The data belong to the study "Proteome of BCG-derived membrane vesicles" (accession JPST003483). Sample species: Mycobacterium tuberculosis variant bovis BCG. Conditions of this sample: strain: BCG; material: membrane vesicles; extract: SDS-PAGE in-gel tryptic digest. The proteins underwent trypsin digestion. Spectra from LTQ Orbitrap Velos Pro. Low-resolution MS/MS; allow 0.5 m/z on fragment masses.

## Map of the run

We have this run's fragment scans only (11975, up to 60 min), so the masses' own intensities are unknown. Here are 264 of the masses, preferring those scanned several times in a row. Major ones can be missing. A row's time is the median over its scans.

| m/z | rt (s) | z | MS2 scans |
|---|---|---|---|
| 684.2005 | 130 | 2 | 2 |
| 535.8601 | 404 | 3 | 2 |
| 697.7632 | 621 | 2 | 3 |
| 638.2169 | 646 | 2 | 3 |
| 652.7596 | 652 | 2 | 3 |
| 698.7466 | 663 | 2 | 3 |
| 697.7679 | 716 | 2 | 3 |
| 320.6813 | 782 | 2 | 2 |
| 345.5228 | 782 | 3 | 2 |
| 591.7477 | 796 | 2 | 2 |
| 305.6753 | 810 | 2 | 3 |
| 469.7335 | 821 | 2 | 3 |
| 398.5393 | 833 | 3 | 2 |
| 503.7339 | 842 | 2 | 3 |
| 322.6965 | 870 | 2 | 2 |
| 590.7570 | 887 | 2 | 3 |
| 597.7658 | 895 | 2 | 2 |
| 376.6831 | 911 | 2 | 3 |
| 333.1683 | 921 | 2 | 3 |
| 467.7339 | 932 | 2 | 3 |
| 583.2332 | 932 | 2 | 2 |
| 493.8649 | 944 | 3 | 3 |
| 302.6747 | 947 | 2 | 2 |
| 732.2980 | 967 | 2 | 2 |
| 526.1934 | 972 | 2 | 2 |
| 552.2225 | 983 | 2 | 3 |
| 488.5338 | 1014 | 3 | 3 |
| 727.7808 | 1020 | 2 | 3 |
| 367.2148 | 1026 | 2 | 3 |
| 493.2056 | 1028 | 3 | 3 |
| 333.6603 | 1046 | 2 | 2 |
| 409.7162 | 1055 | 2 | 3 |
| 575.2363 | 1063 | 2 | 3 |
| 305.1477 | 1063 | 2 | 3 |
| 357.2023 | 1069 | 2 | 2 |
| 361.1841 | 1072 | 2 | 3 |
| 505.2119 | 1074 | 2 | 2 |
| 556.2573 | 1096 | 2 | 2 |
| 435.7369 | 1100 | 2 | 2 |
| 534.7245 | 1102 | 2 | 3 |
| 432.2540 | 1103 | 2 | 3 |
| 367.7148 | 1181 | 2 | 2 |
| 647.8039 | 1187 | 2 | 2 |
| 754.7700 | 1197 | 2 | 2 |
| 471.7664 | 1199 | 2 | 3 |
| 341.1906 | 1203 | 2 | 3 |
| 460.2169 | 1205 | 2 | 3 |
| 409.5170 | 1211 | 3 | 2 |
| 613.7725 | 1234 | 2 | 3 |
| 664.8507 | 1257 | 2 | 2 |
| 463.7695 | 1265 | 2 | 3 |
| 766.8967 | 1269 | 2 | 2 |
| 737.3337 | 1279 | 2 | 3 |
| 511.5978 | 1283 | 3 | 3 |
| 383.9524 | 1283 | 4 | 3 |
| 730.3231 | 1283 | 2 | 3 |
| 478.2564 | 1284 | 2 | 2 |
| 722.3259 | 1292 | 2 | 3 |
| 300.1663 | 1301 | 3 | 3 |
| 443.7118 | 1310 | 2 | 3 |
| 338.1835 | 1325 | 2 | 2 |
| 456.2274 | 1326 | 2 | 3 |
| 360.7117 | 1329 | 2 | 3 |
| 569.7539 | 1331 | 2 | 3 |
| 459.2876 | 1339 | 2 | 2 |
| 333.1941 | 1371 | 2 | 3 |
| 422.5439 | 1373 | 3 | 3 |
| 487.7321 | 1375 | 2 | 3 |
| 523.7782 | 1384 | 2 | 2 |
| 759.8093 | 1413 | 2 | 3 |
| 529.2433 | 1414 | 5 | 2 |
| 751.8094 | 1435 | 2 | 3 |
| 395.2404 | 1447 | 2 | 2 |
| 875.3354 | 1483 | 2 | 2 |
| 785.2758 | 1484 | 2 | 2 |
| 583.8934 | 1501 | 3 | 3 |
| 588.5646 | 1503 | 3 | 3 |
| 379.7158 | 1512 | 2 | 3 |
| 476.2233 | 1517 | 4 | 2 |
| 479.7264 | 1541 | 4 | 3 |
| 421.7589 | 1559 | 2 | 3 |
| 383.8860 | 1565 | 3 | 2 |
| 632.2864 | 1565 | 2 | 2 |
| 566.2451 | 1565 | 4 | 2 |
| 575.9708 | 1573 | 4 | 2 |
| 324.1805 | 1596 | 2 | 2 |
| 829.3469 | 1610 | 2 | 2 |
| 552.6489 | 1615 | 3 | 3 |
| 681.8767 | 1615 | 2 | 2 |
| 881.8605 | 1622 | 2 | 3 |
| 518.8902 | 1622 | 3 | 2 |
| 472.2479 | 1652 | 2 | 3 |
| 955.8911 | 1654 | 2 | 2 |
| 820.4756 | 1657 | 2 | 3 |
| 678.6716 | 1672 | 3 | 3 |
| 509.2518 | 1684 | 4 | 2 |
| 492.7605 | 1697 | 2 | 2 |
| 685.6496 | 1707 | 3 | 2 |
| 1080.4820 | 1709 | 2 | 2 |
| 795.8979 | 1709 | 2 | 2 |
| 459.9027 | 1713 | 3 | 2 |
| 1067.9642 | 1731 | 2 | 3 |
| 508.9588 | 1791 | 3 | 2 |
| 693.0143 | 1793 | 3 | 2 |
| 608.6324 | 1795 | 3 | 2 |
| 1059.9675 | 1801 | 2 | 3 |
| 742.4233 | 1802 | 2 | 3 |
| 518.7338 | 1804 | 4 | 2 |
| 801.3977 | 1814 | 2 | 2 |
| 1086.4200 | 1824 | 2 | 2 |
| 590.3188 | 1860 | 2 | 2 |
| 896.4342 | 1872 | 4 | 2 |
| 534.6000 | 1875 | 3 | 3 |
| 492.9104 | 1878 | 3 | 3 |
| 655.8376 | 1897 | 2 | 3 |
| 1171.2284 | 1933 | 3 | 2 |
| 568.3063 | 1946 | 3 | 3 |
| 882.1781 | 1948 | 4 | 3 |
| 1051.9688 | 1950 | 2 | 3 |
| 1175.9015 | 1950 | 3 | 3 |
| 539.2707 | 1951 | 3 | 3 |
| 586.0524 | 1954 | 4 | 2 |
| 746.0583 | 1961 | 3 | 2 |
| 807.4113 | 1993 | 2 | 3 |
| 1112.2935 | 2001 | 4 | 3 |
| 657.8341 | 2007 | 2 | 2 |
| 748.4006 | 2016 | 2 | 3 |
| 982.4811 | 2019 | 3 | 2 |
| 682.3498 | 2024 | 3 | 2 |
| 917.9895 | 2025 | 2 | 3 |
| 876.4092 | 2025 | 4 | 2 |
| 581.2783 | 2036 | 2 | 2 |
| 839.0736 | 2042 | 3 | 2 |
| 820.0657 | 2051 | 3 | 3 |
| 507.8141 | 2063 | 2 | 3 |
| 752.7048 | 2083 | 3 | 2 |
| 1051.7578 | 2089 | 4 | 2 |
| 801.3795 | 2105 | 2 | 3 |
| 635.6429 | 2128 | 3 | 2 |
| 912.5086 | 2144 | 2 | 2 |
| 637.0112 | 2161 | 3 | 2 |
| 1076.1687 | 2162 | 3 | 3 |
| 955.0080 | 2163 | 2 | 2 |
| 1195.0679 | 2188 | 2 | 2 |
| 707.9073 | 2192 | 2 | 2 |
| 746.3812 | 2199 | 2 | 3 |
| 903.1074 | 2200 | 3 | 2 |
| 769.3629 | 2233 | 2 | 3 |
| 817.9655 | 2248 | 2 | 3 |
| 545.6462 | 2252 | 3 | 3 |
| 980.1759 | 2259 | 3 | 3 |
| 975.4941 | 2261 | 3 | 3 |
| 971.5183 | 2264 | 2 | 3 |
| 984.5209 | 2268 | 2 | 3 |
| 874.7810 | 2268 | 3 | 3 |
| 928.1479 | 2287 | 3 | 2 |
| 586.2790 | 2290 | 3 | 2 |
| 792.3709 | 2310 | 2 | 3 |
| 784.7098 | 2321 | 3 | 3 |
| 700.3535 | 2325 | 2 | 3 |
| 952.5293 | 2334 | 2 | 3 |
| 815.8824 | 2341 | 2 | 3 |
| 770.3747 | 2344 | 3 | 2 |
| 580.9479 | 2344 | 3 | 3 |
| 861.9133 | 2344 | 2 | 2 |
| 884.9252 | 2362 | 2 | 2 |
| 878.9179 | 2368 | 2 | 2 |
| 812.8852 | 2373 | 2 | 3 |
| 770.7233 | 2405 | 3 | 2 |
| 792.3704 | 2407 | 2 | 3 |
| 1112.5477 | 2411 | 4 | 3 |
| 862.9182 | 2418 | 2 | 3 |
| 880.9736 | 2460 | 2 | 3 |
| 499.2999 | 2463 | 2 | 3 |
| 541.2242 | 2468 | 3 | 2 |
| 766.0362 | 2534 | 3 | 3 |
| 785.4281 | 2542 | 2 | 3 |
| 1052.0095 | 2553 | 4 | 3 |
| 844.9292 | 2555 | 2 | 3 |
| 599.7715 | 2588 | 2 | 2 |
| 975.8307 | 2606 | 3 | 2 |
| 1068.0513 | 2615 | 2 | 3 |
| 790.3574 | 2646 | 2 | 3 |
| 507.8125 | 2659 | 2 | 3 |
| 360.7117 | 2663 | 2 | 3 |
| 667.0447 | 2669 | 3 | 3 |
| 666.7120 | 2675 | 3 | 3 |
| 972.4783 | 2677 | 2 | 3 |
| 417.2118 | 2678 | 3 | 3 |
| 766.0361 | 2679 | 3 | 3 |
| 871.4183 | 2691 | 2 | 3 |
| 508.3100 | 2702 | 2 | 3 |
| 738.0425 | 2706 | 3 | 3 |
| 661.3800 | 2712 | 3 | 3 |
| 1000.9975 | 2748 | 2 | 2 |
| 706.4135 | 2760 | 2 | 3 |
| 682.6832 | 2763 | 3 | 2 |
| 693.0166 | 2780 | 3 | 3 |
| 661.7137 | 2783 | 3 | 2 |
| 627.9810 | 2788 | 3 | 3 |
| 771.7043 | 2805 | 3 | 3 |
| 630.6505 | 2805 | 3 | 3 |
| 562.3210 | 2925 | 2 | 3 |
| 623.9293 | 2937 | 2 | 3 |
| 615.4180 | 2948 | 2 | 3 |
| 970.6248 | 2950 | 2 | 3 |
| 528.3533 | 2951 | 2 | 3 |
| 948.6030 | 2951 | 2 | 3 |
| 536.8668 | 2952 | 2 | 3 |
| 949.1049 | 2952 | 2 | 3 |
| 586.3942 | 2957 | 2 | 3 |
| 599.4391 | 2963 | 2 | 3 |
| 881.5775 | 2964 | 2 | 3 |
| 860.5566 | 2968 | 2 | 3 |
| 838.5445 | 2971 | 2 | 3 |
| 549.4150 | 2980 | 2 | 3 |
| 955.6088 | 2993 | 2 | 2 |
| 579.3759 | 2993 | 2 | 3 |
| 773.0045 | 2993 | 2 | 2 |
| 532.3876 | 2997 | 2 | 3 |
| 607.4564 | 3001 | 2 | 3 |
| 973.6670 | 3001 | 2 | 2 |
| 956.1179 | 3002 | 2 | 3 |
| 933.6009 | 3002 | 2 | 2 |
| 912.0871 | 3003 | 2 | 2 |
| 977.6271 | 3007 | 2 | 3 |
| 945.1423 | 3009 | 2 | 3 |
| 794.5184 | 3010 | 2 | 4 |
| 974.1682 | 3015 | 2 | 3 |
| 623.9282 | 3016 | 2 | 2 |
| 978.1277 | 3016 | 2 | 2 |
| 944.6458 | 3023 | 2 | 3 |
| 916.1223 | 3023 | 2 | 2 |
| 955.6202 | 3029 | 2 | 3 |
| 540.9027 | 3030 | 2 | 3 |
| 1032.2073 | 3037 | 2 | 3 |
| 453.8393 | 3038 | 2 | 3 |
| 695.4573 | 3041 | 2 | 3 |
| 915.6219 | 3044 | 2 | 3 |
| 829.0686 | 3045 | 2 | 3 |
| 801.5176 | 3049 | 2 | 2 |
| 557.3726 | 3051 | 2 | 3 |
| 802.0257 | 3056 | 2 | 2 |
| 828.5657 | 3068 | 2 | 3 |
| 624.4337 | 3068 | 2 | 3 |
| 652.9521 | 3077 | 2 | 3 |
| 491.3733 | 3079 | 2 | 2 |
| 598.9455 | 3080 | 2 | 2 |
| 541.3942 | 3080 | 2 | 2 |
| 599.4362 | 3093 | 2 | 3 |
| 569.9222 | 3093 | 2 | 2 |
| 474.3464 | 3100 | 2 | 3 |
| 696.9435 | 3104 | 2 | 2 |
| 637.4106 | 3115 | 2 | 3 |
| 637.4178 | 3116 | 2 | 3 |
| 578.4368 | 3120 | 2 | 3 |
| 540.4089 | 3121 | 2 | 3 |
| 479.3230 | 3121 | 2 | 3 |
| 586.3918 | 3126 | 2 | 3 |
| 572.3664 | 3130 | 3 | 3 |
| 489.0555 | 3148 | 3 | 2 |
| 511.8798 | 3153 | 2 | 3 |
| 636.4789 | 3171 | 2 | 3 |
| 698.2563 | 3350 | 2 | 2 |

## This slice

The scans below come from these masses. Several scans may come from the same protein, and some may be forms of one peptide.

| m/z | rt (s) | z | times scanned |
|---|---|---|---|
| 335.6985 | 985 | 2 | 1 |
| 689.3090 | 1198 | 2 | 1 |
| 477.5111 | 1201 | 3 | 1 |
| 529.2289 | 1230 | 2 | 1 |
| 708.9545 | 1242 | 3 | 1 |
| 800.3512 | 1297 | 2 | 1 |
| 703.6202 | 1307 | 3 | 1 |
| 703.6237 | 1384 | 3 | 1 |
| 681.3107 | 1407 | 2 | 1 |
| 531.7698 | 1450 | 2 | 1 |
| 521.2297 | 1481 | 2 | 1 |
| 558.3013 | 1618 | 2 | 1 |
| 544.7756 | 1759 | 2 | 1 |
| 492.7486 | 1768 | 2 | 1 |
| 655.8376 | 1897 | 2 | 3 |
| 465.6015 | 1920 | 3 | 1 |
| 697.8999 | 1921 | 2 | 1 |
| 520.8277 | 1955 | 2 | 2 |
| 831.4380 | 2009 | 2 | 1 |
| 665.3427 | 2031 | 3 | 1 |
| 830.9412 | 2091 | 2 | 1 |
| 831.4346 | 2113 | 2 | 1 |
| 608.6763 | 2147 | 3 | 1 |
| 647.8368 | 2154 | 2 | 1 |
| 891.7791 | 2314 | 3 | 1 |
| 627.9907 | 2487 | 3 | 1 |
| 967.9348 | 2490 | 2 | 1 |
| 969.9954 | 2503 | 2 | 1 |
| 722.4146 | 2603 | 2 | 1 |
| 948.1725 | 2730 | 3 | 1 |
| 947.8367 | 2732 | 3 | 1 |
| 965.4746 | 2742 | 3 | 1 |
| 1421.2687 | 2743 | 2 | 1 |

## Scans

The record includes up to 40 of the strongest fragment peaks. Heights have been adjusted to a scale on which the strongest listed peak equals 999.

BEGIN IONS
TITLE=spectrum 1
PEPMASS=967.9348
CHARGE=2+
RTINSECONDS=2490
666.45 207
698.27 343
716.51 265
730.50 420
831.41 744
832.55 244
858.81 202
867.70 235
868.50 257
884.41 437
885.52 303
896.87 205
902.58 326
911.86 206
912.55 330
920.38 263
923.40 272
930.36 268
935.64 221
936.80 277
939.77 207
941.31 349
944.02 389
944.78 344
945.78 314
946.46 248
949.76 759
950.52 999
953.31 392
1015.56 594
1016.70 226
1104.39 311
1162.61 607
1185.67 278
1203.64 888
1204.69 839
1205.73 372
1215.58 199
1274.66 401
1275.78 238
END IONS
Peak assignments: 716.51: y6, 831.41: y7, 1015.56: y9, 1162.61: y10, 911.86: y16(2+), 920.38: b8, 1104.39: b10, 832.55: y7 13C, 1016.70: y9 13C
Rank 1: ISGLADYFALDELDAIR plus an iron(III) ion in place of three protons (+52.911 Da), site not determined (confidence 40%)
Source protein: Probable biotin-dependent acyl-coenzyme A carboxylase beta2 subunit (accD2, O86318), if the peptide is right

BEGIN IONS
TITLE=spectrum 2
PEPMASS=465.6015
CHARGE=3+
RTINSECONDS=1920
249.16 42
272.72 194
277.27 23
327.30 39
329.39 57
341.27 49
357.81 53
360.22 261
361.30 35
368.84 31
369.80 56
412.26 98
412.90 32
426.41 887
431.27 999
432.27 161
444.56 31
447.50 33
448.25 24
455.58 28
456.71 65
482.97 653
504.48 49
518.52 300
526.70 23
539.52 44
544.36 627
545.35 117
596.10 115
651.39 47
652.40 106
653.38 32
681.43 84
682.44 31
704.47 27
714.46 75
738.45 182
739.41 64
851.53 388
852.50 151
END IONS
Peak assignments: 360.22: y3, 431.27: y4, 544.36: y5, 272.72: y5(2+), 329.39: y6(2+), 714.46: y7, 357.81: y7(2+), 681.43: b6, 341.27: b6(2+), 738.45: b7, 369.80: b7(2+), 851.53: b8, 426.41: b8(2+), 482.97: b9(2+), 518.52: b10(2+), 361.30: y3 13C, 432.27: y4 13C, 545.35: y5 13C, 682.44: b6 13C, 739.41: b7 13C, 852.50: b8 13C
Rank 1: LHGYPLGILANAR (confidence 90%)
Source protein: Probable biotin-dependent acyl-coenzyme A carboxylase beta2 subunit (accD2, O86318)

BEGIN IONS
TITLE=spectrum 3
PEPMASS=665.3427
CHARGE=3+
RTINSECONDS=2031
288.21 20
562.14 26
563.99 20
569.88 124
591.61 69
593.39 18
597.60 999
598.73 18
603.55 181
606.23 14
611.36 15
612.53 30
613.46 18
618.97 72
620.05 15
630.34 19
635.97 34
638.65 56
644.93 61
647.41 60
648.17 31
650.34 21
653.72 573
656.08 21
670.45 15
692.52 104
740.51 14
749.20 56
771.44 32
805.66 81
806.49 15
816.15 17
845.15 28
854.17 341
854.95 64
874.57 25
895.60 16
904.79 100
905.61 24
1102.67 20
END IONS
Peak assignments: 771.44: y7, 618.97: y11(2+), 692.52: y12(2+), 749.20: y13(2+), 805.66: y14(2+), 854.17: y15(2+), 569.88: y15(3+), 904.79: y16(2+), 288.21: b3, 611.36: b6, 612.53: b11(2+), 845.15: y15-18(2+), 653.72: b12-18(2+), 603.55: b11-18(2+) or y16(3+)
Rank 1: ADTPLLFLHNTTGYM(ox)VGK (confidence 99%)
Source protein: Probable biotin-dependent acyl-coenzyme A carboxylase beta2 subunit (accD2, O86318)

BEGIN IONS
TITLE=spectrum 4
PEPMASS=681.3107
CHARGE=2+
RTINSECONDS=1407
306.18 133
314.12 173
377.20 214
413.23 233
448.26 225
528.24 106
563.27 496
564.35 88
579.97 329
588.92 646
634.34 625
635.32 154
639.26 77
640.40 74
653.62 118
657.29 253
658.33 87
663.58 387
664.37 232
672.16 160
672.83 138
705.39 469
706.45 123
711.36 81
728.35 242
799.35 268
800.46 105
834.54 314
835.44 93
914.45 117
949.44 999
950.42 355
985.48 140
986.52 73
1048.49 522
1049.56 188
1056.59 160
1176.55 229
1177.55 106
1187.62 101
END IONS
Peak assignments: 306.18: y2, 377.20: y3, 448.26: y4, 563.27: y5, 634.34: y6, 705.39: y7, 834.54: y8, 949.44: y9, 1048.49: y10, 1176.55: y11, 588.92: y11(2+), 314.12: b3, 413.23: b4, 528.24: b5, 657.29: b6, 728.35: b7, 799.35: b8, 914.45: b9, 985.48: b10, 1056.59: b11, 1187.62: b12, 579.97: y11-18(2+), 639.26: b6-18, 711.36: b7-17, 672.16: parent-18(2+), 564.35: y5 13C, 635.32: y6 13C, 658.33: b6 13C, 706.45: y7 13C, 800.46: b8 13C, 835.44: y8 13C, 950.42: y9 13C, 986.52: b10 13C, 1049.56: y10 13C, 1177.55: y11 13C
Rank 1: GQQVDEAADAAMR (confidence 99%)
Source protein: Probable biotin-dependent acyl-coenzyme A carboxylase beta2 subunit (accD2, O86318)

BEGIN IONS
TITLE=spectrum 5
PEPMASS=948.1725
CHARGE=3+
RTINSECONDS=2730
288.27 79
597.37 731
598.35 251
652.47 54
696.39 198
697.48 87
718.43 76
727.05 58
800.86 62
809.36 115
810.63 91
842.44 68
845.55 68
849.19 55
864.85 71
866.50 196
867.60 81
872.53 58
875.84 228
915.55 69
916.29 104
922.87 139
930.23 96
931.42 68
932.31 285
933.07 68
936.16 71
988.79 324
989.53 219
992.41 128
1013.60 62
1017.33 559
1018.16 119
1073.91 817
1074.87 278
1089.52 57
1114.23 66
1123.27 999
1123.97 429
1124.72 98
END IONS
Peak assignments: 288.27: y2, 597.37: y5, 696.39: y6, 809.36: y7, 866.50: y8, 842.44: y15(2+), 718.43: b8, 875.84: b17(2+), 932.31: b18(2+), 988.79: b19(2+), 1017.33: b20(2+), 1073.91: b21(2+), 1123.27: b22(2+), 922.87: b18-18(2+), 1114.23: b22-18(2+), 598.35: y5 13C, 697.48: y6 13C, 867.60: y8 13C
Rank 1: QGPAPAPVTEPLFDAEELIGIVPPDLR with an M+1 precursor (confidence 80%); or Q(deam)GPAPAPVTEPLFDAEELIGIVPPDLR (confidence 5%)
Deamidation and a 13C precursor both add about 1 Da.
Source protein: Probable biotin-dependent acyl-coenzyme A carboxylase beta2 subunit (accD2, O86318)

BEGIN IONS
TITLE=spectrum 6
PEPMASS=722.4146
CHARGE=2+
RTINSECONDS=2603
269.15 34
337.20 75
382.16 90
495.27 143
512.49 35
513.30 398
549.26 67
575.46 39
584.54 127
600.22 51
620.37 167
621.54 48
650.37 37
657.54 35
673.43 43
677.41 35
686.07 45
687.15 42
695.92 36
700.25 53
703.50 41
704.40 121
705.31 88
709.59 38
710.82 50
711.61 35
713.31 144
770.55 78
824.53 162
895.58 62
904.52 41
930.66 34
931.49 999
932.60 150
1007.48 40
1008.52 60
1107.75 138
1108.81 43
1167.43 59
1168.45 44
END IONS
Peak assignments: 337.20: y3, 549.26: y5, 620.37: y6, 931.49: y9, 513.30: b6, 824.53: b9, 895.58: b10, 1008.52: b11, 1107.75: b12, 382.16: b5-18, 495.27: b6-18, 713.31: parent-18(2+), 621.54: y6 13C, 932.60: y9 13C, 1108.81: b12 13C
Rank 1: LSAAGIPTIALVFGN (confidence 90%)
Source protein: Probable biotin-dependent acyl-coenzyme A carboxylase beta2 subunit (accD2, O86318)

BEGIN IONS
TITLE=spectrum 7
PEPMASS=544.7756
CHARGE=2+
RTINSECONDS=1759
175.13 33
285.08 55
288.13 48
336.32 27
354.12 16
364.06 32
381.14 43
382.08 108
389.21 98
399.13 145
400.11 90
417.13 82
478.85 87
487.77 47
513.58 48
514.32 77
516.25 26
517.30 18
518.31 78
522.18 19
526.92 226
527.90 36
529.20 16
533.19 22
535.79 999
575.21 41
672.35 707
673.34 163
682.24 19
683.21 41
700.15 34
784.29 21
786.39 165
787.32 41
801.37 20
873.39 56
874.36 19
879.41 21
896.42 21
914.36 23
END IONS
Peak assignments: 175.13: y1, 288.13: y2, 389.21: y3, 575.21: y4, 672.35: y5, 786.39: y6, 873.39: y7, 487.77: y8(2+), 516.25: y9(2+), 417.13: b5, 514.32: b6, 700.15: b7, 801.37: b8, 914.36: b9, 478.85: y8-18(2+), 285.08: b4-18, 399.13: b5-18, 682.24: b7-18, 683.21: b7-17, 784.29: b8-17, 896.42: b9-18, 535.79: parent-18(2+), 673.34: y5 13C, 787.32: y6 13C, 874.36: y7 13C
Rank 1: GGTSNPWTLR (confidence 99%)
Source protein: Probable biotin-dependent acyl-coenzyme A carboxylase beta2 subunit (accD2, O86318)

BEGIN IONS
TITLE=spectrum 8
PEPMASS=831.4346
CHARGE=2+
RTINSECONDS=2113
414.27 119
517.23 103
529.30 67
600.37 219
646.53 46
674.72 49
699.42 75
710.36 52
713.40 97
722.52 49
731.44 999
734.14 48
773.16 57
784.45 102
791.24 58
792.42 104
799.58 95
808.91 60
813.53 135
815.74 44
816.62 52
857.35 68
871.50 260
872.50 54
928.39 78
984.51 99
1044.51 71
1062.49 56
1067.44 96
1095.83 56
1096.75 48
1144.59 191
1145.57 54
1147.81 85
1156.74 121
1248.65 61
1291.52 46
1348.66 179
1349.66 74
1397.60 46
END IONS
Peak assignments: 414.27: y4, 529.30: y5, 600.37: y6, 713.40: y7, 784.45: y8, 871.50: y9, 984.51: y10, 1144.59: y11, 1291.52: y12, 646.53: y12(2+), 1348.66: y13, 731.44: y14(2+), 791.24: b7, 1062.49: b10, 1248.65: b12, 722.52: y14-18(2+), 1044.51: b10-18, 872.50: y9 13C, 1145.57: y11 13C, 1349.66: y13 13C
Rank 1: TVLGM(ox)C(cam)LSAIAN(deam)GPIK (confidence 99%)
Source protein: Probable biotin-dependent acyl-coenzyme A carboxylase beta2 subunit (accD2, O86318)

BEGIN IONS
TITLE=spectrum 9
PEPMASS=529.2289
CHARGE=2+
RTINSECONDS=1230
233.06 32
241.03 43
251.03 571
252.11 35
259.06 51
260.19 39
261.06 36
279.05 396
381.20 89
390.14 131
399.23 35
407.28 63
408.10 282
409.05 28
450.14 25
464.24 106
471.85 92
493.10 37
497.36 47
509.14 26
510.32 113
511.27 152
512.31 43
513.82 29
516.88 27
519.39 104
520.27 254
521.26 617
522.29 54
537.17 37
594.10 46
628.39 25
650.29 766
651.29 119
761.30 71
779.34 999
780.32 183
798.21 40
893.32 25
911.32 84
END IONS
Peak assignments: 260.19: y2, 407.28: y3, 464.24: y4, 521.26: y5, 650.29: y6, 779.34: y7, 471.85: y8(2+), 279.05: b2, 408.10: b3, 537.17: b4, 594.10: b5, 798.21: b7, 911.32: b8, 761.30: y7-18, 381.20: y7-18(2+), 893.32: b8-18, 251.03: a2, 509.14: a4, 390.14: b3-18 or y3-17, 520.27: parent-18(2+), 409.05: b3 13C, 522.29: y5 13C, 780.32: y7 13C
Rank 1: DYEEGGM(ox)IK (confidence 99%)
Source protein: Probable biotin-dependent acyl-coenzyme A carboxylase beta2 subunit (accD2, O86318)

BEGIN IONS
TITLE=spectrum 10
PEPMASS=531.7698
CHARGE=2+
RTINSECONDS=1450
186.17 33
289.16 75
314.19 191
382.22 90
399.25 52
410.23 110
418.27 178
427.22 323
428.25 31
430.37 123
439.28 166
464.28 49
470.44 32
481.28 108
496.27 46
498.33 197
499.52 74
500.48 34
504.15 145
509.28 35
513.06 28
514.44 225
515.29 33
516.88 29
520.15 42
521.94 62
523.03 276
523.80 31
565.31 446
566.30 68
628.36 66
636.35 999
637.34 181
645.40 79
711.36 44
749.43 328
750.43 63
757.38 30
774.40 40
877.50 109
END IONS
Peak assignments: 289.16: y2, 418.27: y3, 565.31: y4, 636.35: y5, 749.43: y6, 877.50: y7, 439.28: y7(2+), 496.27: y8(2+), 186.17: b2, 314.19: b3, 427.22: b4, 498.33: b5, 645.40: b6, 774.40: b7, 430.37: y7-18(2+), 410.23: b4-17, 481.28: b5-17, 628.36: b6-17, 757.38: b7-17, 399.25: a4, 523.03: parent-18(2+), 428.25: b4 13C, 499.52: b5 13C, 566.30: y4 13C, 637.34: y5 13C, 750.43: y6 13C
Rank 1: ANQIAFENR (confidence 99%)
Source protein: Probable biotin-dependent acyl-coenzyme A carboxylase beta2 subunit (accD2, O86318)

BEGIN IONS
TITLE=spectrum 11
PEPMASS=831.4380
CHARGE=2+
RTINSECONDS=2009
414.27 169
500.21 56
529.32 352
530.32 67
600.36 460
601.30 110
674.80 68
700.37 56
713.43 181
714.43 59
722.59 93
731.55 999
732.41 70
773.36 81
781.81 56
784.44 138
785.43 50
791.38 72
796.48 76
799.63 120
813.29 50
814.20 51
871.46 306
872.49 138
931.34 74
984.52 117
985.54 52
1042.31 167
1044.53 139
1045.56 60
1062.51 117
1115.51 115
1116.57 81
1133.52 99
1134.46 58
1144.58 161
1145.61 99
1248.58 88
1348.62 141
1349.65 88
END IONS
Same precursor as scan 8, but 2 min earlier. Shared peaks include that scan's y6, y7, y8, y9, y10, y11, y13 and y14(2+).
Peak assignments: 414.27: y4, 529.32: y5, 600.36: y6, 713.43: y7, 784.44: y8, 871.46: y9, 984.52: y10, 1144.58: y11, 1348.62: y13, 674.80: y13(2+), 731.55: y14(2+), 791.38: b7, 1062.51: b10, 1133.52: b11, 1248.58: b12, 722.59: y14-18(2+), 500.21: b5-18, 773.36: b7-18, 931.34: b9-18, 1044.53: b10-18, 1115.51: b11-18, 530.32: y5 13C, 601.30: y6 13C, 714.43: y7 13C, 785.43: y8 13C, 872.49: y9 13C, 985.54: y10 13C, 1045.56: b10-18 13C, 1116.57: b11-18 13C, 1134.46: b11 13C, 1145.61: y11 13C, 1349.65: y13 13C
Rank 1: TVLGM(ox)C(cam)LSAIAN(deam)GPIK (confidence 99%)
Source protein: Probable biotin-dependent acyl-coenzyme A carboxylase beta2 subunit (accD2, O86318)

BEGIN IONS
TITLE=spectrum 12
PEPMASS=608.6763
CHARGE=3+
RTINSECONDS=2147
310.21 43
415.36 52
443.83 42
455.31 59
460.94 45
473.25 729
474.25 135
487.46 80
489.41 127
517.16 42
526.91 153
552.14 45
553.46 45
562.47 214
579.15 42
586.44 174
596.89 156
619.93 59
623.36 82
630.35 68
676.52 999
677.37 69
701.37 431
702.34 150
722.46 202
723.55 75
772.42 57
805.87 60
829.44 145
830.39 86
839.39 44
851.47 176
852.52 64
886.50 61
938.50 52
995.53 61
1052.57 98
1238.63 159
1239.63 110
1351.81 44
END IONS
Peak assignments: 473.25: y4, 586.44: y5, 701.37: y6, 772.42: y7, 829.44: y8, 415.36: y8(2+), 886.50: y9, 443.83: y9(2+), 487.46: y10(2+), 310.21: b3, 623.36: b6, 722.46: b7, 851.47: b8, 938.50: b9, 995.53: b10, 1052.57: b11, 526.91: b11(2+), 562.47: b12(2+), 1238.63: b13, 619.93: b13(2+), 1351.81: b14, 676.52: b14(2+), 839.39: b17(2+), 455.31: y4-18, 460.94: b9-18(2+), 489.41: b10-18(2+), 553.46: b12-18(2+), 474.25: y4 13C, 702.34: y6 13C, 723.55: b7 13C, 830.39: y8 13C, 852.52: b8 13C, 1239.63: b13 13C
Rank 1: LPVISLVESGGADLPTQK (confidence 99%)
Source protein: Probable biotin-dependent acyl-coenzyme A carboxylase beta2 subunit (accD2, O86318)

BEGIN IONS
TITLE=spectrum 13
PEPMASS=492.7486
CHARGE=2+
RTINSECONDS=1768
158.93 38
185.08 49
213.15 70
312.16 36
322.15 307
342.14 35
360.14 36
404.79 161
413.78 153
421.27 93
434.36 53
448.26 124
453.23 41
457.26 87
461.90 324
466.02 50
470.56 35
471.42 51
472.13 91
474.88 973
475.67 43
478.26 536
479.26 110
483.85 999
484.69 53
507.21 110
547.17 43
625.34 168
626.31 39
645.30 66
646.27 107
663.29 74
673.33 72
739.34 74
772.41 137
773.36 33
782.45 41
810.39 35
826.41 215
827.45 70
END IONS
Peak assignments: 322.15: y2, 421.27: y3, 478.26: y4, 625.34: y5, 739.34: y6, 826.41: y7, 413.78: y7(2+), 158.93: b2, 360.14: b4, 507.21: b5, 663.29: b7, 810.39: b8, 404.79: y7-18(2+), 342.14: b4-18, 547.17: b6-17, 645.30: b7-18, 646.27: b7-17, 782.45: a8, 483.85: parent-18(2+), 479.26: y4 13C, 626.31: y5 13C, 827.45: y7 13C
Rank 1: GTSNFGVFR (confidence 99%)
Source protein: Probable biotin-dependent acyl-coenzyme A carboxylase beta2 subunit (accD2, O86318)

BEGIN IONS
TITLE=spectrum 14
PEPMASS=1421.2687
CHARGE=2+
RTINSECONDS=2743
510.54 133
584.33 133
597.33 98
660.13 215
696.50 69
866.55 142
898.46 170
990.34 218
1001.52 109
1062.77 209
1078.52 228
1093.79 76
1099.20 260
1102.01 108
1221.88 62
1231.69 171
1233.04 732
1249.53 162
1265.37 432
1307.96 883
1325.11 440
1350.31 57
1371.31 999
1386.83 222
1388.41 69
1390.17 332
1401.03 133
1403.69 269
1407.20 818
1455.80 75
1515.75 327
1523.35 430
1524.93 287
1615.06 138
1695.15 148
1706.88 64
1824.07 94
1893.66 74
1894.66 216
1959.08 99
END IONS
Peak assignments: 597.33: y5, 696.50: y6, 866.55: y8, 1221.88: y11, 1062.77: y19(2+), 1959.08: b19-17, 1403.69: b14-17 or y13-18
Rank 1: QGPAPAPVTEPLFDAEELIGIVPPDLR (confidence 90%)
Source protein: Probable biotin-dependent acyl-coenzyme A carboxylase beta2 subunit (accD2, O86318)

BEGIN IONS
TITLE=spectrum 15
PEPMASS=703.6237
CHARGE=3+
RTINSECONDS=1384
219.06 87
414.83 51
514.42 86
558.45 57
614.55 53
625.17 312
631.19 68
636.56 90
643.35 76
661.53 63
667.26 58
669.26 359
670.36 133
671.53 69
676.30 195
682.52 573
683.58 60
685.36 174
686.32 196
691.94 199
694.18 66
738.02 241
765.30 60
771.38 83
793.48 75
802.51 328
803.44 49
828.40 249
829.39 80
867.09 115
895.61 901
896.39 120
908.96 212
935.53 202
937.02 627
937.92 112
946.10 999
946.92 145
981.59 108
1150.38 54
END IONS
Peak assignments: 514.42: y4, 643.35: y5, 771.38: y7, 828.40: y8, 414.83: y8(2+), 636.56: y12(2+), 738.02: y14(2+), 802.51: y15(2+), 867.09: y16(2+), 895.61: y17(2+), 946.10: y18(2+), 631.19: y18(3+), 981.59: y19(2+), 219.06: b2, 685.36: y13-18(2+), 793.48: y15-18(2+), 937.02: y18-18(2+), 1150.38: b11-18, 625.17: y18-18(3+) or y5-18, 829.39: y8 13C
Rank 1: M(ox)ATGEESDDESLGGAEMHAR (confidence 99%)
Source protein: Probable biotin-dependent acyl-coenzyme A carboxylase beta2 subunit (accD2, O86318)

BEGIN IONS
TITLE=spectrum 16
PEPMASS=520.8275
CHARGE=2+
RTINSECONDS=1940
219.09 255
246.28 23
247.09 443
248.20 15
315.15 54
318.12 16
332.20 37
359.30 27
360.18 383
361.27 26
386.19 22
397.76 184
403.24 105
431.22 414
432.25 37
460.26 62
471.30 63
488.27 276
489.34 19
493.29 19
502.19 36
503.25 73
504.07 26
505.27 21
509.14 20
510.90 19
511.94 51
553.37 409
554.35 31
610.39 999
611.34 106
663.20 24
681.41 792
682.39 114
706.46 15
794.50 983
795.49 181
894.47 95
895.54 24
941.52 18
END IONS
Peak assignments: 246.28: y2, 359.30: y3, 553.37: y5, 610.39: y6, 681.41: y7, 794.50: y8, 397.76: y8(2+), 247.09: b2, 360.18: b3, 431.22: b4, 488.27: b5, 682.39: b7, 795.49: b8, 894.47: b9, 219.09: a2, 332.20: a3, 403.24: a4, 460.26: a5, 511.94: parent-18(2+), 361.27: b3 13C, 432.25: b4 13C, 489.34: b5 13C, 554.35: y5 13C, 611.34: y6 13C, 895.54: b9 13C
Rank 1: VFLAGPPLVK (confidence 99%)
Source protein: Probable biotin-dependent acyl-coenzyme A carboxylase beta2 subunit (accD2, O86318)

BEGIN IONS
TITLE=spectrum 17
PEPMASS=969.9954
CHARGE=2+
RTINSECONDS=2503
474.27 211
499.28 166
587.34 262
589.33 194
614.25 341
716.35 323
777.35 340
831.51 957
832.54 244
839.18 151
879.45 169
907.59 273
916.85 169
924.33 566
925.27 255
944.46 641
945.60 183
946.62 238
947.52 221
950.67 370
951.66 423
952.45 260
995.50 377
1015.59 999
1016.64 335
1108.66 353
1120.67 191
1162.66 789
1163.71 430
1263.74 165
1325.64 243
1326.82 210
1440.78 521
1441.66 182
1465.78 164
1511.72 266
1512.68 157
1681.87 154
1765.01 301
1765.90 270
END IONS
Peak assignments: 474.27: y4, 587.34: y5, 716.35: y6, 831.51: y7, 944.46: y8, 1015.59: y9, 1162.66: y10, 1325.64: y11, 1440.78: y12, 1511.72: y13, 1681.87: y15, 499.28: b5, 614.25: b6, 777.35: b7, 924.33: b8, 995.50: b9, 1108.66: b10, 1465.78: b13, 1765.01: b16, 832.54: y7 13C, 925.27: b8 13C, 945.60: y8 13C, 1016.64: y9 13C, 1163.71: y10 13C, 1326.82: y11 13C, 1441.66: y12 13C, 1512.68: y13 13C, 1765.90: b16 13C
Rank 1: (cam)-ISGLADYFALDELDAIR (confidence 70%)
Source protein: Probable biotin-dependent acyl-coenzyme A carboxylase beta2 subunit (accD2, O86318), if the peptide is right

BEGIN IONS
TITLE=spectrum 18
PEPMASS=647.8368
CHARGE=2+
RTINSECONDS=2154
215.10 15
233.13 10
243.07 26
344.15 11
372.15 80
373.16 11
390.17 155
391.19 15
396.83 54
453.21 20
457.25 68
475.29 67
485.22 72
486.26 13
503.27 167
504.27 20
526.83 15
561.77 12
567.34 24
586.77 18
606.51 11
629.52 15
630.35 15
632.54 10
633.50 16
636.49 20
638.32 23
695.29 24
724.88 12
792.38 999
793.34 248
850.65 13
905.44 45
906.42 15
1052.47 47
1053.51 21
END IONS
Peak assignments: 453.21: y3, 638.32: y5, 695.29: y6, 792.38: y7, 396.83: y7(2+), 905.44: y8, 1052.47: y9, 243.07: b2, 390.17: b3, 503.27: b4, 372.15: b3-18, 485.22: b4-18, 475.29: a4, 373.16: b3-18 13C, 391.19: b3 13C, 486.26: b4-18 13C, 504.27: b4 13C, 793.34: y7 13C, 906.42: y8 13C, 1053.51: y9 13C
Rank 1: EIFIPGGQMFR (confidence 99%)
Source protein: Probable biotin-dependent acyl-coenzyme A carboxylase beta2 subunit (accD2, O86318)

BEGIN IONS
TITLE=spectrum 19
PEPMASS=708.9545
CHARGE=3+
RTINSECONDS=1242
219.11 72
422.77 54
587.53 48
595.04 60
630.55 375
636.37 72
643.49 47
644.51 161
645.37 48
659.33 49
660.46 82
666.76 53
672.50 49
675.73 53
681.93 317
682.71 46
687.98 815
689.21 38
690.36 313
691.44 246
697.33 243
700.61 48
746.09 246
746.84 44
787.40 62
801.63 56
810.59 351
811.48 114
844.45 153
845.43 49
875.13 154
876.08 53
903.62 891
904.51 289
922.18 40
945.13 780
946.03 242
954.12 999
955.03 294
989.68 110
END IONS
Against scan 15, the neutral mass is about 15.99 Da heavier. The peaks in common include scan 15's b2. Shifted by that mass, divided by the ion's charge: scan 15's y5 to 659.33, y7 to 787.40, y8 to 844.45, y8(2+) to 422.77, y14(2+) to 746.09.
Peak assignments: 659.33: y5, 787.40: y7, 844.45: y8, 422.77: y8(2+), 587.53: y11(2+), 746.09: y14(2+), 810.59: y15(2+), 875.13: y16(2+), 903.62: y17(2+), 954.12: y18(2+), 989.68: y19(2+), 219.11: b2, 945.13: y18-18(2+), 845.43: y8 13C
Rank 1: M(ox)ATGEESDDESLGGAEM(ox)HAR (confidence 99%)
Source protein: Probable biotin-dependent acyl-coenzyme A carboxylase beta2 subunit (accD2, O86318)

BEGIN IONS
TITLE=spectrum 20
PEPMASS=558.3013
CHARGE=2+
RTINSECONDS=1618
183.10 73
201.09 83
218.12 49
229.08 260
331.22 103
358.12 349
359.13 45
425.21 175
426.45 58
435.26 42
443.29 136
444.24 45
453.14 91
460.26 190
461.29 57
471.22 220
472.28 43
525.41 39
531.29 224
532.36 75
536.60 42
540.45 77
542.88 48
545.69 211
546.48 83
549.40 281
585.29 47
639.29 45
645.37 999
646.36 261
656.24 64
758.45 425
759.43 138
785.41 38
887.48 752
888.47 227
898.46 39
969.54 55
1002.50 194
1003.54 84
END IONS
Peak assignments: 218.12: y2, 331.22: y3, 460.26: y4, 531.29: y5, 645.37: y6, 758.45: y7, 887.48: y8, 1002.50: y9, 229.08: b2, 358.12: b3, 471.22: b4, 585.29: b5, 656.24: b6, 785.41: b7, 898.46: b8, 969.54: b9, 435.26: y8-18(2+), 453.14: b4-18, 639.29: b6-17, 201.09: a2 or y2-17, 443.29: a4 or y4-17, 549.40: parent-18(2+), 359.13: b3 13C, 461.29: y4 13C, 472.28: b4 13C, 532.36: y5 13C, 646.36: y6 13C, 759.43: y7 13C, 888.47: y8 13C, 1003.54: y9 13C
Rank 1: LDEINAELAK (confidence 99%)
Source protein: Probable biotin-dependent acyl-coenzyme A carboxylase beta2 subunit (accD2, O86318)

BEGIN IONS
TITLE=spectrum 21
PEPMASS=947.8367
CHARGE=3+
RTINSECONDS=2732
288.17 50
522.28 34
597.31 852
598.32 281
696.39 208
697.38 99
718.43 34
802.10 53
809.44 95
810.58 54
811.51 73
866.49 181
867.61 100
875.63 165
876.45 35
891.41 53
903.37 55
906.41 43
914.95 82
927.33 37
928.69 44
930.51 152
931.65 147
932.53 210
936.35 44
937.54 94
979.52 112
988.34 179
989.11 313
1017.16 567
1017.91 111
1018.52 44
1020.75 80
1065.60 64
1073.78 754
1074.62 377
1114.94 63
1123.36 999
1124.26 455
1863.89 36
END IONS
Same neutral mass as scan 14, at another charge and at about the same time. Shared peaks include that scan's y5, y6 and y8.
Peak assignments: 288.17: y2, 597.31: y5, 696.39: y6, 809.44: y7, 866.49: y8, 979.52: y9, 522.28: b6, 718.43: b8, 875.63: b17(2+), 988.34: b19(2+), 1017.16: b20(2+), 1073.78: b21(2+), 1123.36: b22(2+), 930.51: b10-18, 802.10: b16-18(2+), 598.32: y5 13C, 697.38: y6 13C, 810.58: y7 13C, 867.61: y8 13C
Rank 1: QGPAPAPVTEPLFDAEELIGIVPPDLR (confidence 90%)
Source protein: Probable biotin-dependent acyl-coenzyme A carboxylase beta2 subunit (accD2, O86318)

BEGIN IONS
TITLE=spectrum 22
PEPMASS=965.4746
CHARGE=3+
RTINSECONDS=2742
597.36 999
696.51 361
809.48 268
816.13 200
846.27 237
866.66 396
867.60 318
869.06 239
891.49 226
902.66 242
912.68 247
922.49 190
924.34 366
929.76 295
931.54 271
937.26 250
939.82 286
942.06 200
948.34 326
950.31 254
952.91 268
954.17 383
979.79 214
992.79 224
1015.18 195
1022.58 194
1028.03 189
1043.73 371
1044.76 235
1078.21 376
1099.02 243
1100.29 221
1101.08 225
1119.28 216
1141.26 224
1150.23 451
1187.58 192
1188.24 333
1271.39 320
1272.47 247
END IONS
Peak assignments: 597.36: y5, 696.51: y6, 809.48: y7, 866.66: y8, 979.79: y9, 869.06: y15(2+), 1187.58: y21(2+), 1271.39: y23(2+), 948.34: b10, 1015.18: b19(2+), 1043.73: b20(2+), 1100.29: b21(2+), 931.54: b10-17
Rank 1: QGPAPAPVTEPLFDAEELIGIVPPDLR, carrying an iron(III) ion in place of three protons (+52.911 Da) at an undetermined site (confidence 40%)
Source protein: Probable biotin-dependent acyl-coenzyme A carboxylase beta2 subunit (accD2, O86318), if the peptide is right

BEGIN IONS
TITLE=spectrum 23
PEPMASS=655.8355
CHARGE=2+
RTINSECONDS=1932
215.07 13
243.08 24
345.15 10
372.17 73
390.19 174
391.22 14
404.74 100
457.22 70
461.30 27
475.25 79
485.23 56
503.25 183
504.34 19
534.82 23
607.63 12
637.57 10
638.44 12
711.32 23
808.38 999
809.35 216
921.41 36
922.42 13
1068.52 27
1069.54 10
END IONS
Against scan 18, this peptide measures about 16.00 Da heavier. Recurring here: that scan's b2, b3 and b4. Shifted by that mass, divided by the ion's charge: that scan's y6 to 711.32, y7 to 808.38, y7(2+) to 404.74, y8 to 921.41, y9 to 1068.52.
Peak assignments: 711.32: y6, 808.38: y7, 404.74: y7(2+), 921.41: y8, 461.30: y8(2+), 1068.52: y9, 534.82: y9(2+), 243.08: b2, 390.19: b3, 503.25: b4, 372.17: b3-18, 485.23: b4-18, 475.25: a4, 391.22: b3 13C, 504.34: b4 13C, 809.35: y7 13C, 922.42: y8 13C, 1069.54: y9 13C
Rank 1: EIFIPGGQM(ox)FR (confidence 90%)
Source protein: Probable biotin-dependent acyl-coenzyme A carboxylase beta2 subunit (accD2, O86318)

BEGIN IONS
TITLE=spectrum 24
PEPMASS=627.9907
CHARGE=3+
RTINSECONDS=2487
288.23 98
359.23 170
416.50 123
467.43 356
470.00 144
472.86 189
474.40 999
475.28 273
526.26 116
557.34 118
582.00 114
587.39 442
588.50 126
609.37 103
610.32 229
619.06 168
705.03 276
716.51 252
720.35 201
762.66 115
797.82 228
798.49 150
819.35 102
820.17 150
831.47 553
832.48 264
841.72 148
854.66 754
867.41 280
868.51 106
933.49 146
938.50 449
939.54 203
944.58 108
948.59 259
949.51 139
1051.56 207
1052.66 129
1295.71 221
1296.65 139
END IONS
Peak assignments: 288.23: y2, 359.23: y3, 474.40: y4, 587.39: y5, 716.51: y6, 831.47: y7, 416.50: y7(2+), 944.58: y8, 472.86: y8(2+), 582.00: y10(2+), 841.72: y15(2+), 557.34: b6, 720.35: b7, 867.41: b8, 938.50: b9, 470.00: b9(2+), 1051.56: b10, 526.26: b10(2+), 1295.71: b12, 705.03: b13(2+), 762.66: b14(2+), 797.82: b15(2+), 854.66: b16(2+), 475.28: y4 13C, 588.50: y5 13C, 832.48: y7 13C, 868.51: b8 13C, 939.54: b9 13C, 1052.66: b10 13C, 1296.65: b12 13C
Rank 1: ISGLADYFALDELDAIR (confidence 99%)
Source protein: Probable biotin-dependent acyl-coenzyme A carboxylase beta2 subunit (accD2, O86318)

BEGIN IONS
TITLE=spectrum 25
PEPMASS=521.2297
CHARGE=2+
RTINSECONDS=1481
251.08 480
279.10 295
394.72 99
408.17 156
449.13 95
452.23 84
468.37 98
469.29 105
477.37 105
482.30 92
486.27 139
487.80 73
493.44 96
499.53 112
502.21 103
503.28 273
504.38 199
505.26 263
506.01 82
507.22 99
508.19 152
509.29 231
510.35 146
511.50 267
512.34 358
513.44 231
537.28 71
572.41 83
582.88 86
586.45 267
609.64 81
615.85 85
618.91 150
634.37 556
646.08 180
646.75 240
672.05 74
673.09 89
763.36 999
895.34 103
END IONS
Against scan 9, the neutral mass is about 16.00 Da lighter. Shared peaks include scan 9's b2, b3 and b4. Moved by the same mass: scan 9's b8 to 895.34, y5 to 505.26, y6 to 634.37, y7 to 763.36.
Peak assignments: 505.26: y5, 634.37: y6, 763.36: y7, 279.10: b2, 408.17: b3, 537.28: b4, 895.34: b8, 251.08: a2, 512.34: parent-18(2+)
Rank 1: DYEEGGMIK (confidence 95%)
Source protein: Probable biotin-dependent acyl-coenzyme A carboxylase beta2 subunit (accD2, O86318)

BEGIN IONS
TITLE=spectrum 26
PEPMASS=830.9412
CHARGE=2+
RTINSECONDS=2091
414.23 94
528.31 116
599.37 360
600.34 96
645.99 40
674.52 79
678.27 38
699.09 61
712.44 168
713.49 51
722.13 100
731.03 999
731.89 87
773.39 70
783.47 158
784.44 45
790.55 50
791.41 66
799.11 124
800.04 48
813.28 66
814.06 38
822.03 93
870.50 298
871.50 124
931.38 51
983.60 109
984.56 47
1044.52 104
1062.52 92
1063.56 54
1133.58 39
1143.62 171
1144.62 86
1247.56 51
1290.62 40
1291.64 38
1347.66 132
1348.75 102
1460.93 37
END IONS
Against scan 8, the neutral mass is about 0.99 Da lighter. Recurring here: scan 8's b7, b10, y4 and y14(2+).
Peak assignments: 414.23: y4, 528.31: y5, 599.37: y6, 712.44: y7, 783.47: y8, 870.50: y9, 983.60: y10, 1143.62: y11, 1290.62: y12, 645.99: y12(2+), 1347.66: y13, 674.52: y13(2+), 731.03: y14(2+), 678.27: b6, 791.41: b7, 1062.52: b10, 1133.58: b11, 1247.56: b12, 722.13: y14-18(2+), 773.39: b7-18, 931.38: b9-18, 1044.52: b10-18, 822.03: parent-18(2+), 600.34: y6 13C, 713.49: y7 13C, 784.44: y8 13C, 871.50: y9 13C, 984.56: y10 13C, 1063.56: b10 13C, 1144.62: y11 13C, 1291.64: y12 13C, 1348.75: y13 13C
Rank 1: TVLGM(ox)C(cam)LSAIANGPIK (confidence 99%)
Source protein: Probable biotin-dependent acyl-coenzyme A carboxylase beta2 subunit (accD2, O86318)

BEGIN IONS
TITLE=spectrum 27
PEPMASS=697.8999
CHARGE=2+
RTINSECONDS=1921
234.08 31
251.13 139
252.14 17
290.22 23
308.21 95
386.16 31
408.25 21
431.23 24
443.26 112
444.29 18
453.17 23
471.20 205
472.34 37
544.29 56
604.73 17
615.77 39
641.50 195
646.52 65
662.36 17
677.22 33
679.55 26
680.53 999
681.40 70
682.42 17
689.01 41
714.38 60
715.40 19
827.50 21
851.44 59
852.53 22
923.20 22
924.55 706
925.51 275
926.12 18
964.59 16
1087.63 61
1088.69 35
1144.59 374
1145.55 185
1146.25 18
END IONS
The same neutral mass as scan 2, in a different charge state and at about the same time. Recurring here: scan 2's b6, b8, y4, y5 and y7.
Peak assignments: 431.23: y4, 544.29: y5, 714.38: y7, 827.50: y8, 924.55: y9, 1087.63: y10, 1144.59: y11, 641.50: y12(2+), 251.13: b2, 308.21: b3, 471.20: b4, 681.40: b6, 851.44: b8, 964.59: b9, 234.08: b2-17, 290.22: b3-18, 453.17: b4-18, 443.26: a4, 689.01: parent-18(2+), 472.34: b4 13C, 682.42: b6 13C, 715.40: y7 13C, 852.53: b8 13C, 925.51: y9 13C, 1088.69: y10 13C, 1145.55: y11 13C
Rank 1: LHGYPLGILANAR (confidence 99%)
Source protein: Probable biotin-dependent acyl-coenzyme A carboxylase beta2 subunit (accD2, O86318)

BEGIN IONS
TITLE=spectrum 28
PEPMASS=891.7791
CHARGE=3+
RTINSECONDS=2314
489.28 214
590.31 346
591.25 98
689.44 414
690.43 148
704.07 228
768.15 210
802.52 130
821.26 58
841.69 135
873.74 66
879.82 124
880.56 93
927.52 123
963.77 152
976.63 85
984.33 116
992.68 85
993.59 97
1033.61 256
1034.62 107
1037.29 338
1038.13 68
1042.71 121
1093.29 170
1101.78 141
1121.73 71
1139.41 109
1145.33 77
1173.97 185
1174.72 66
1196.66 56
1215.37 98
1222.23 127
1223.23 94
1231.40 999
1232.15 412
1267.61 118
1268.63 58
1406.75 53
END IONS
Peak assignments: 489.28: y4, 590.31: y5, 689.44: y6, 802.52: y7, 976.63: y9, 1033.61: y10, 1196.66: y11, 1406.75: y13, 704.07: y13(2+), 768.15: y14(2+), 841.69: y15(2+), 963.77: y17(2+), 1037.29: y18(2+), 1101.78: y19(2+), 1145.33: y20(2+), 1173.97: y21(2+), 1231.40: y22(2+), 1139.41: b10, 1267.61: b11, 1042.71: b19(2+), 1093.29: b20(2+), 1121.73: b21(2+), 1222.23: y22-18(2+), 927.52: b17-18(2+), 591.25: y5 13C, 690.43: y6 13C, 1034.62: y10 13C, 1268.63: b11 13C
Rank 1: IVDGSEFDEFKPLYGSSLVTGWAR (confidence 99%)
Source protein: Probable biotin-dependent acyl-coenzyme A carboxylase beta2 subunit (accD2, O86318)

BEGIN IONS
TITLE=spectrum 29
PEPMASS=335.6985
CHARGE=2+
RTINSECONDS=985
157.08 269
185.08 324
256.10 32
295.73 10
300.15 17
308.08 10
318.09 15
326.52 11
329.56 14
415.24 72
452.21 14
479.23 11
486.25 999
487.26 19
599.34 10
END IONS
Peak assignments: 415.24: y5, 486.25: y6, 185.08: b2, 256.10: b3, 157.08: a2, 487.26: y6 13C
Rank 1: ALAGGGPK (confidence 90%)
Source protein: Probable biotin-dependent acyl-coenzyme A carboxylase beta2 subunit (accD2, O86318)

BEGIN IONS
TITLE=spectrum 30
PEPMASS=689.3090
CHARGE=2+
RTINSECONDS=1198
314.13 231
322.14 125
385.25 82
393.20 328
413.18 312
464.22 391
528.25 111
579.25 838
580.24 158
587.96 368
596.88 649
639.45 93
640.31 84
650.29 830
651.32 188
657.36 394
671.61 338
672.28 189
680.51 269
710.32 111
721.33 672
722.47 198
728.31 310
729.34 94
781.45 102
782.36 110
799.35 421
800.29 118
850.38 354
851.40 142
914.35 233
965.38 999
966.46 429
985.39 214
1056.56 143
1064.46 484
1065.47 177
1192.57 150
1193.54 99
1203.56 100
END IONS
Against scan 4, the neutral mass is about 16.00 Da heavier. Shared peaks include that scan's b4, b5, b6, b7, b8, b9, b10 and b11. Shifted by that mass: scan 4's b12 to 1203.56, y2 to 322.14, y3 to 393.20, y4 to 464.22, y5 to 579.25.
Peak assignments: 322.14: y2, 393.20: y3, 464.22: y4, 579.25: y5, 650.29: y6, 721.33: y7, 850.38: y8, 965.38: y9, 1064.46: y10, 1192.57: y11, 596.88: y11(2+), 314.13: b3, 413.18: b4, 528.25: b5, 657.36: b6, 728.31: b7, 799.35: b8, 914.35: b9, 985.39: b10, 1056.56: b11, 1203.56: b12, 710.32: b7-18, 782.36: b8-17, 385.25: a4, 680.51: parent-18(2+), 580.24: y5 13C, 651.32: y6 13C, 722.47: y7 13C, 729.34: b7 13C, 800.29: b8 13C, 851.40: y8 13C, 966.46: y9 13C, 1065.47: y10 13C, 1193.54: y11 13C
Rank 1: GQQVDEAADAAM(ox)R (confidence 99%)
Source protein: Probable biotin-dependent acyl-coenzyme A carboxylase beta2 subunit (accD2, O86318)

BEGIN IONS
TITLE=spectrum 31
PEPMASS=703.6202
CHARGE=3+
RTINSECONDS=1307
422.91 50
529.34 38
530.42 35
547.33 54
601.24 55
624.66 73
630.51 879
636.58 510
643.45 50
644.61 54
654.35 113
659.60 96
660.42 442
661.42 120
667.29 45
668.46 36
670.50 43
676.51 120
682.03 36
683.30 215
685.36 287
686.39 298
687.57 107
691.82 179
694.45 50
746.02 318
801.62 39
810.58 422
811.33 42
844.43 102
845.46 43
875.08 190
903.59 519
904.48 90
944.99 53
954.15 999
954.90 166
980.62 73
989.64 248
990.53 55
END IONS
Relative to scan 19, this peptide measures about 16.00 Da lighter. The peaks in common include scan 19's y8, y8(2+), y14(2+), y15(2+), y16(2+), y17(2+), y18(2+) and y19(2+).
Peak assignments: 844.43: y8, 422.91: y8(2+), 746.02: y14(2+), 810.58: y15(2+), 875.08: y16(2+), 903.59: y17(2+), 954.15: y18(2+), 636.58: y18(3+), 989.64: y19(2+), 660.42: y19(3+), 601.24: b6-18, 845.46: y8 13C
Rank 1: MATGEESDDESLGGAEM(ox)HAR (confidence 99%)
Source protein: Probable biotin-dependent acyl-coenzyme A carboxylase beta2 subunit (accD2, O86318)

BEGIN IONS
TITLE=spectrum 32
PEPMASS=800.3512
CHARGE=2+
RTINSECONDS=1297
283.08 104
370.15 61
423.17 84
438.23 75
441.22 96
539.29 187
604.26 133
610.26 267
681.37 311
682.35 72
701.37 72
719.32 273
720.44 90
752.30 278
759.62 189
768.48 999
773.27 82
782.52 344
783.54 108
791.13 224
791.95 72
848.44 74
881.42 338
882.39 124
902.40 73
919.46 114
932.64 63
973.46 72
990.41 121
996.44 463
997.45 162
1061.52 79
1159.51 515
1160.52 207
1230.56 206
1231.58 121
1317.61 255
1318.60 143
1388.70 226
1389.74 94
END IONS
Peak assignments: 438.23: y4, 539.29: y5, 610.26: y6, 681.37: y7, 752.30: y8, 881.42: y9, 996.44: y10, 1159.51: y11, 1230.56: y12, 1317.61: y13, 1388.70: y14, 283.08: b3, 370.15: b4, 441.22: b5, 604.26: b6, 719.32: b7, 848.44: b8, 919.46: b9, 990.41: b10, 1061.52: b11, 423.17: b5-18, 701.37: b7-18, 902.40: b9-17, 973.46: b10-17, 791.13: parent-18(2+), 682.35: y7 13C, 720.44: b7 13C, 882.39: y9 13C, 997.45: y10 13C, 1160.52: y11 13C, 1231.58: y12 13C, 1318.60: y13 13C, 1389.74: y14 13C
Rank 1: PNASAYDEAAATM(ox)SGK (confidence 99%)
Source protein: Probable biotin-dependent acyl-coenzyme A carboxylase beta2 subunit (accD2, O86318)

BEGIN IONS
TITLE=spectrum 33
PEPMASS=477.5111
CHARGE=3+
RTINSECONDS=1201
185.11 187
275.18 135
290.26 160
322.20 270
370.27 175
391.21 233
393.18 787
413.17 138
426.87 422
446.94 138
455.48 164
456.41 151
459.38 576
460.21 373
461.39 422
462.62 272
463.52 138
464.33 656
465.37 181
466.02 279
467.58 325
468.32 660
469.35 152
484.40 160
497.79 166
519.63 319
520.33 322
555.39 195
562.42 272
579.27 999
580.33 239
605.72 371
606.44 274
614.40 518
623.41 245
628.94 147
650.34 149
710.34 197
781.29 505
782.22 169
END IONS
Against scan 30, this peptide measures about 52.91 Da heavier. Shared peaks include that scan's b4, y2, y3, y4, y5 and y6. Shifted by that mass, divided by the ion's charge: that scan's b6 to 710.34, b7 to 781.29, y11(2+) to 623.41.
Peak assignments: 322.20: y2, 393.18: y3, 464.33: y4, 579.27: y5, 290.26: y5(2+), 650.34: y6, 623.41: y11(2+), 413.17: b4, 710.34: b6, 781.29: b7, 391.21: b7(2+), 426.87: b8(2+), 484.40: b9(2+), 519.63: b10(2+), 555.39: b11(2+), 628.94: b12(2+), 465.37: y4 13C, 580.33: y5 13C, 782.22: b7 13C
Rank 1: GQQVDEAADAAM(ox)R, carrying an iron(III) ion in place of three protons (+52.911 Da) at an undetermined site (confidence 90%)
Source protein: Probable biotin-dependent acyl-coenzyme A carboxylase beta2 subunit (accD2, O86318)

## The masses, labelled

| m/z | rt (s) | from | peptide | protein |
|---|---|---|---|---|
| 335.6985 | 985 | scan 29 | ALAGGGPK | accD2 |
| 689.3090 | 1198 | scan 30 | GQQVDEAADAAM(ox)R | accD2 |
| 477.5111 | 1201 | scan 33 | GQQVDEAADAAM(ox)R, carrying an iron(III) ion in place of three protons (+52.911 Da) at an undetermined site | accD2 |
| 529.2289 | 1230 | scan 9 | DYEEGGM(ox)IK | accD2 |
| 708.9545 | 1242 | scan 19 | M(ox)ATGEESDDESLGGAEM(ox)HAR | accD2 |
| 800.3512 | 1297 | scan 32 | PNASAYDEAAATM(ox)SGK | accD2 |
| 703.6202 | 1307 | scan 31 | MATGEESDDESLGGAEM(ox)HAR | accD2 |
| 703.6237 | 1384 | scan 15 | M(ox)ATGEESDDESLGGAEMHAR | accD2 |
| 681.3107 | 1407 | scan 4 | GQQVDEAADAAMR | accD2 |
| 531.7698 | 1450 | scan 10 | ANQIAFENR | accD2 |
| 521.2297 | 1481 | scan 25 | DYEEGGMIK | accD2 |
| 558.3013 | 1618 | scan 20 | LDEINAELAK | accD2 |
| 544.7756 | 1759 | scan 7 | GGTSNPWTLR | accD2 |
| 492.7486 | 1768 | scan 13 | GTSNFGVFR | accD2 |
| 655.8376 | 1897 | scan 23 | EIFIPGGQM(ox)FR | accD2 |
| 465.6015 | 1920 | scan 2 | LHGYPLGILANAR | accD2 |
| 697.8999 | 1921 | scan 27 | LHGYPLGILANAR | accD2 |
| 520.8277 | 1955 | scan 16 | VFLAGPPLVK | accD2 |
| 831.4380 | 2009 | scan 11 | TVLGM(ox)C(cam)LSAIAN(deam)GPIK | accD2 |
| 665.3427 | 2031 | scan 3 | ADTPLLFLHNTTGYM(ox)VGK | accD2 |
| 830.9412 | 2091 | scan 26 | TVLGM(ox)C(cam)LSAIANGPIK | accD2 |
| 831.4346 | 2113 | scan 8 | TVLGM(ox)C(cam)LSAIAN(deam)GPIK | accD2 |
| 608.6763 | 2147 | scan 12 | LPVISLVESGGADLPTQK | accD2 |
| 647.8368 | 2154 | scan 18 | EIFIPGGQMFR | accD2 |
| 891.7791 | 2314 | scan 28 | IVDGSEFDEFKPLYGSSLVTGWAR | accD2 |
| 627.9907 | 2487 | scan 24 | ISGLADYFALDELDAIR | accD2 |
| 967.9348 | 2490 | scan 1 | ISGLADYFALDELDAIR + an iron(III) ion in place of three protons (+52.911 Da) (site open) (only a guess) | accD2, if the peptide is right |
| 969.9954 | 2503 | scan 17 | (cam)-ISGLADYFALDELDAIR (uncertain) | accD2, if the peptide is right |
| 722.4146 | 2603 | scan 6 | LSAAGIPTIALVFGN | accD2 |
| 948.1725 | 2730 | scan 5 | QGPAPAPVTEPLFDAEELIGIVPPDLR with an M+1 precursor (uncertain) | accD2 |
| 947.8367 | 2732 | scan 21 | QGPAPAPVTEPLFDAEELIGIVPPDLR | accD2 |
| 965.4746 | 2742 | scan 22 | QGPAPAPVTEPLFDAEELIGIVPPDLR, carrying an iron(III) ion in place of three protons (+52.911 Da) at an undetermined site (only a guess) | accD2, if the peptide is right |
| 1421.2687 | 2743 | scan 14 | QGPAPAPVTEPLFDAEELIGIVPPDLR | accD2 |

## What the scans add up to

- Scans 2, 3, 4, 5, 6, 7, 8, 9, 10, 11, 12, 13, 14, 15, 16, 18, 19, 20, 21, 23, 24, 25, 26, 27, 28, 29, 30, 31, 32 and 33: 19 peptides of Probable biotin-dependent acyl-coenzyme A carboxylase beta2 subunit (accD2, O86318). These scans cover residues 8-41, 110-119, 124-161, 166-180, 204-250, 264-290, 302-338, 359-385, 459-471 and 504-528 of its 529 residues. Scans 1, 17 and 22 may belong here too.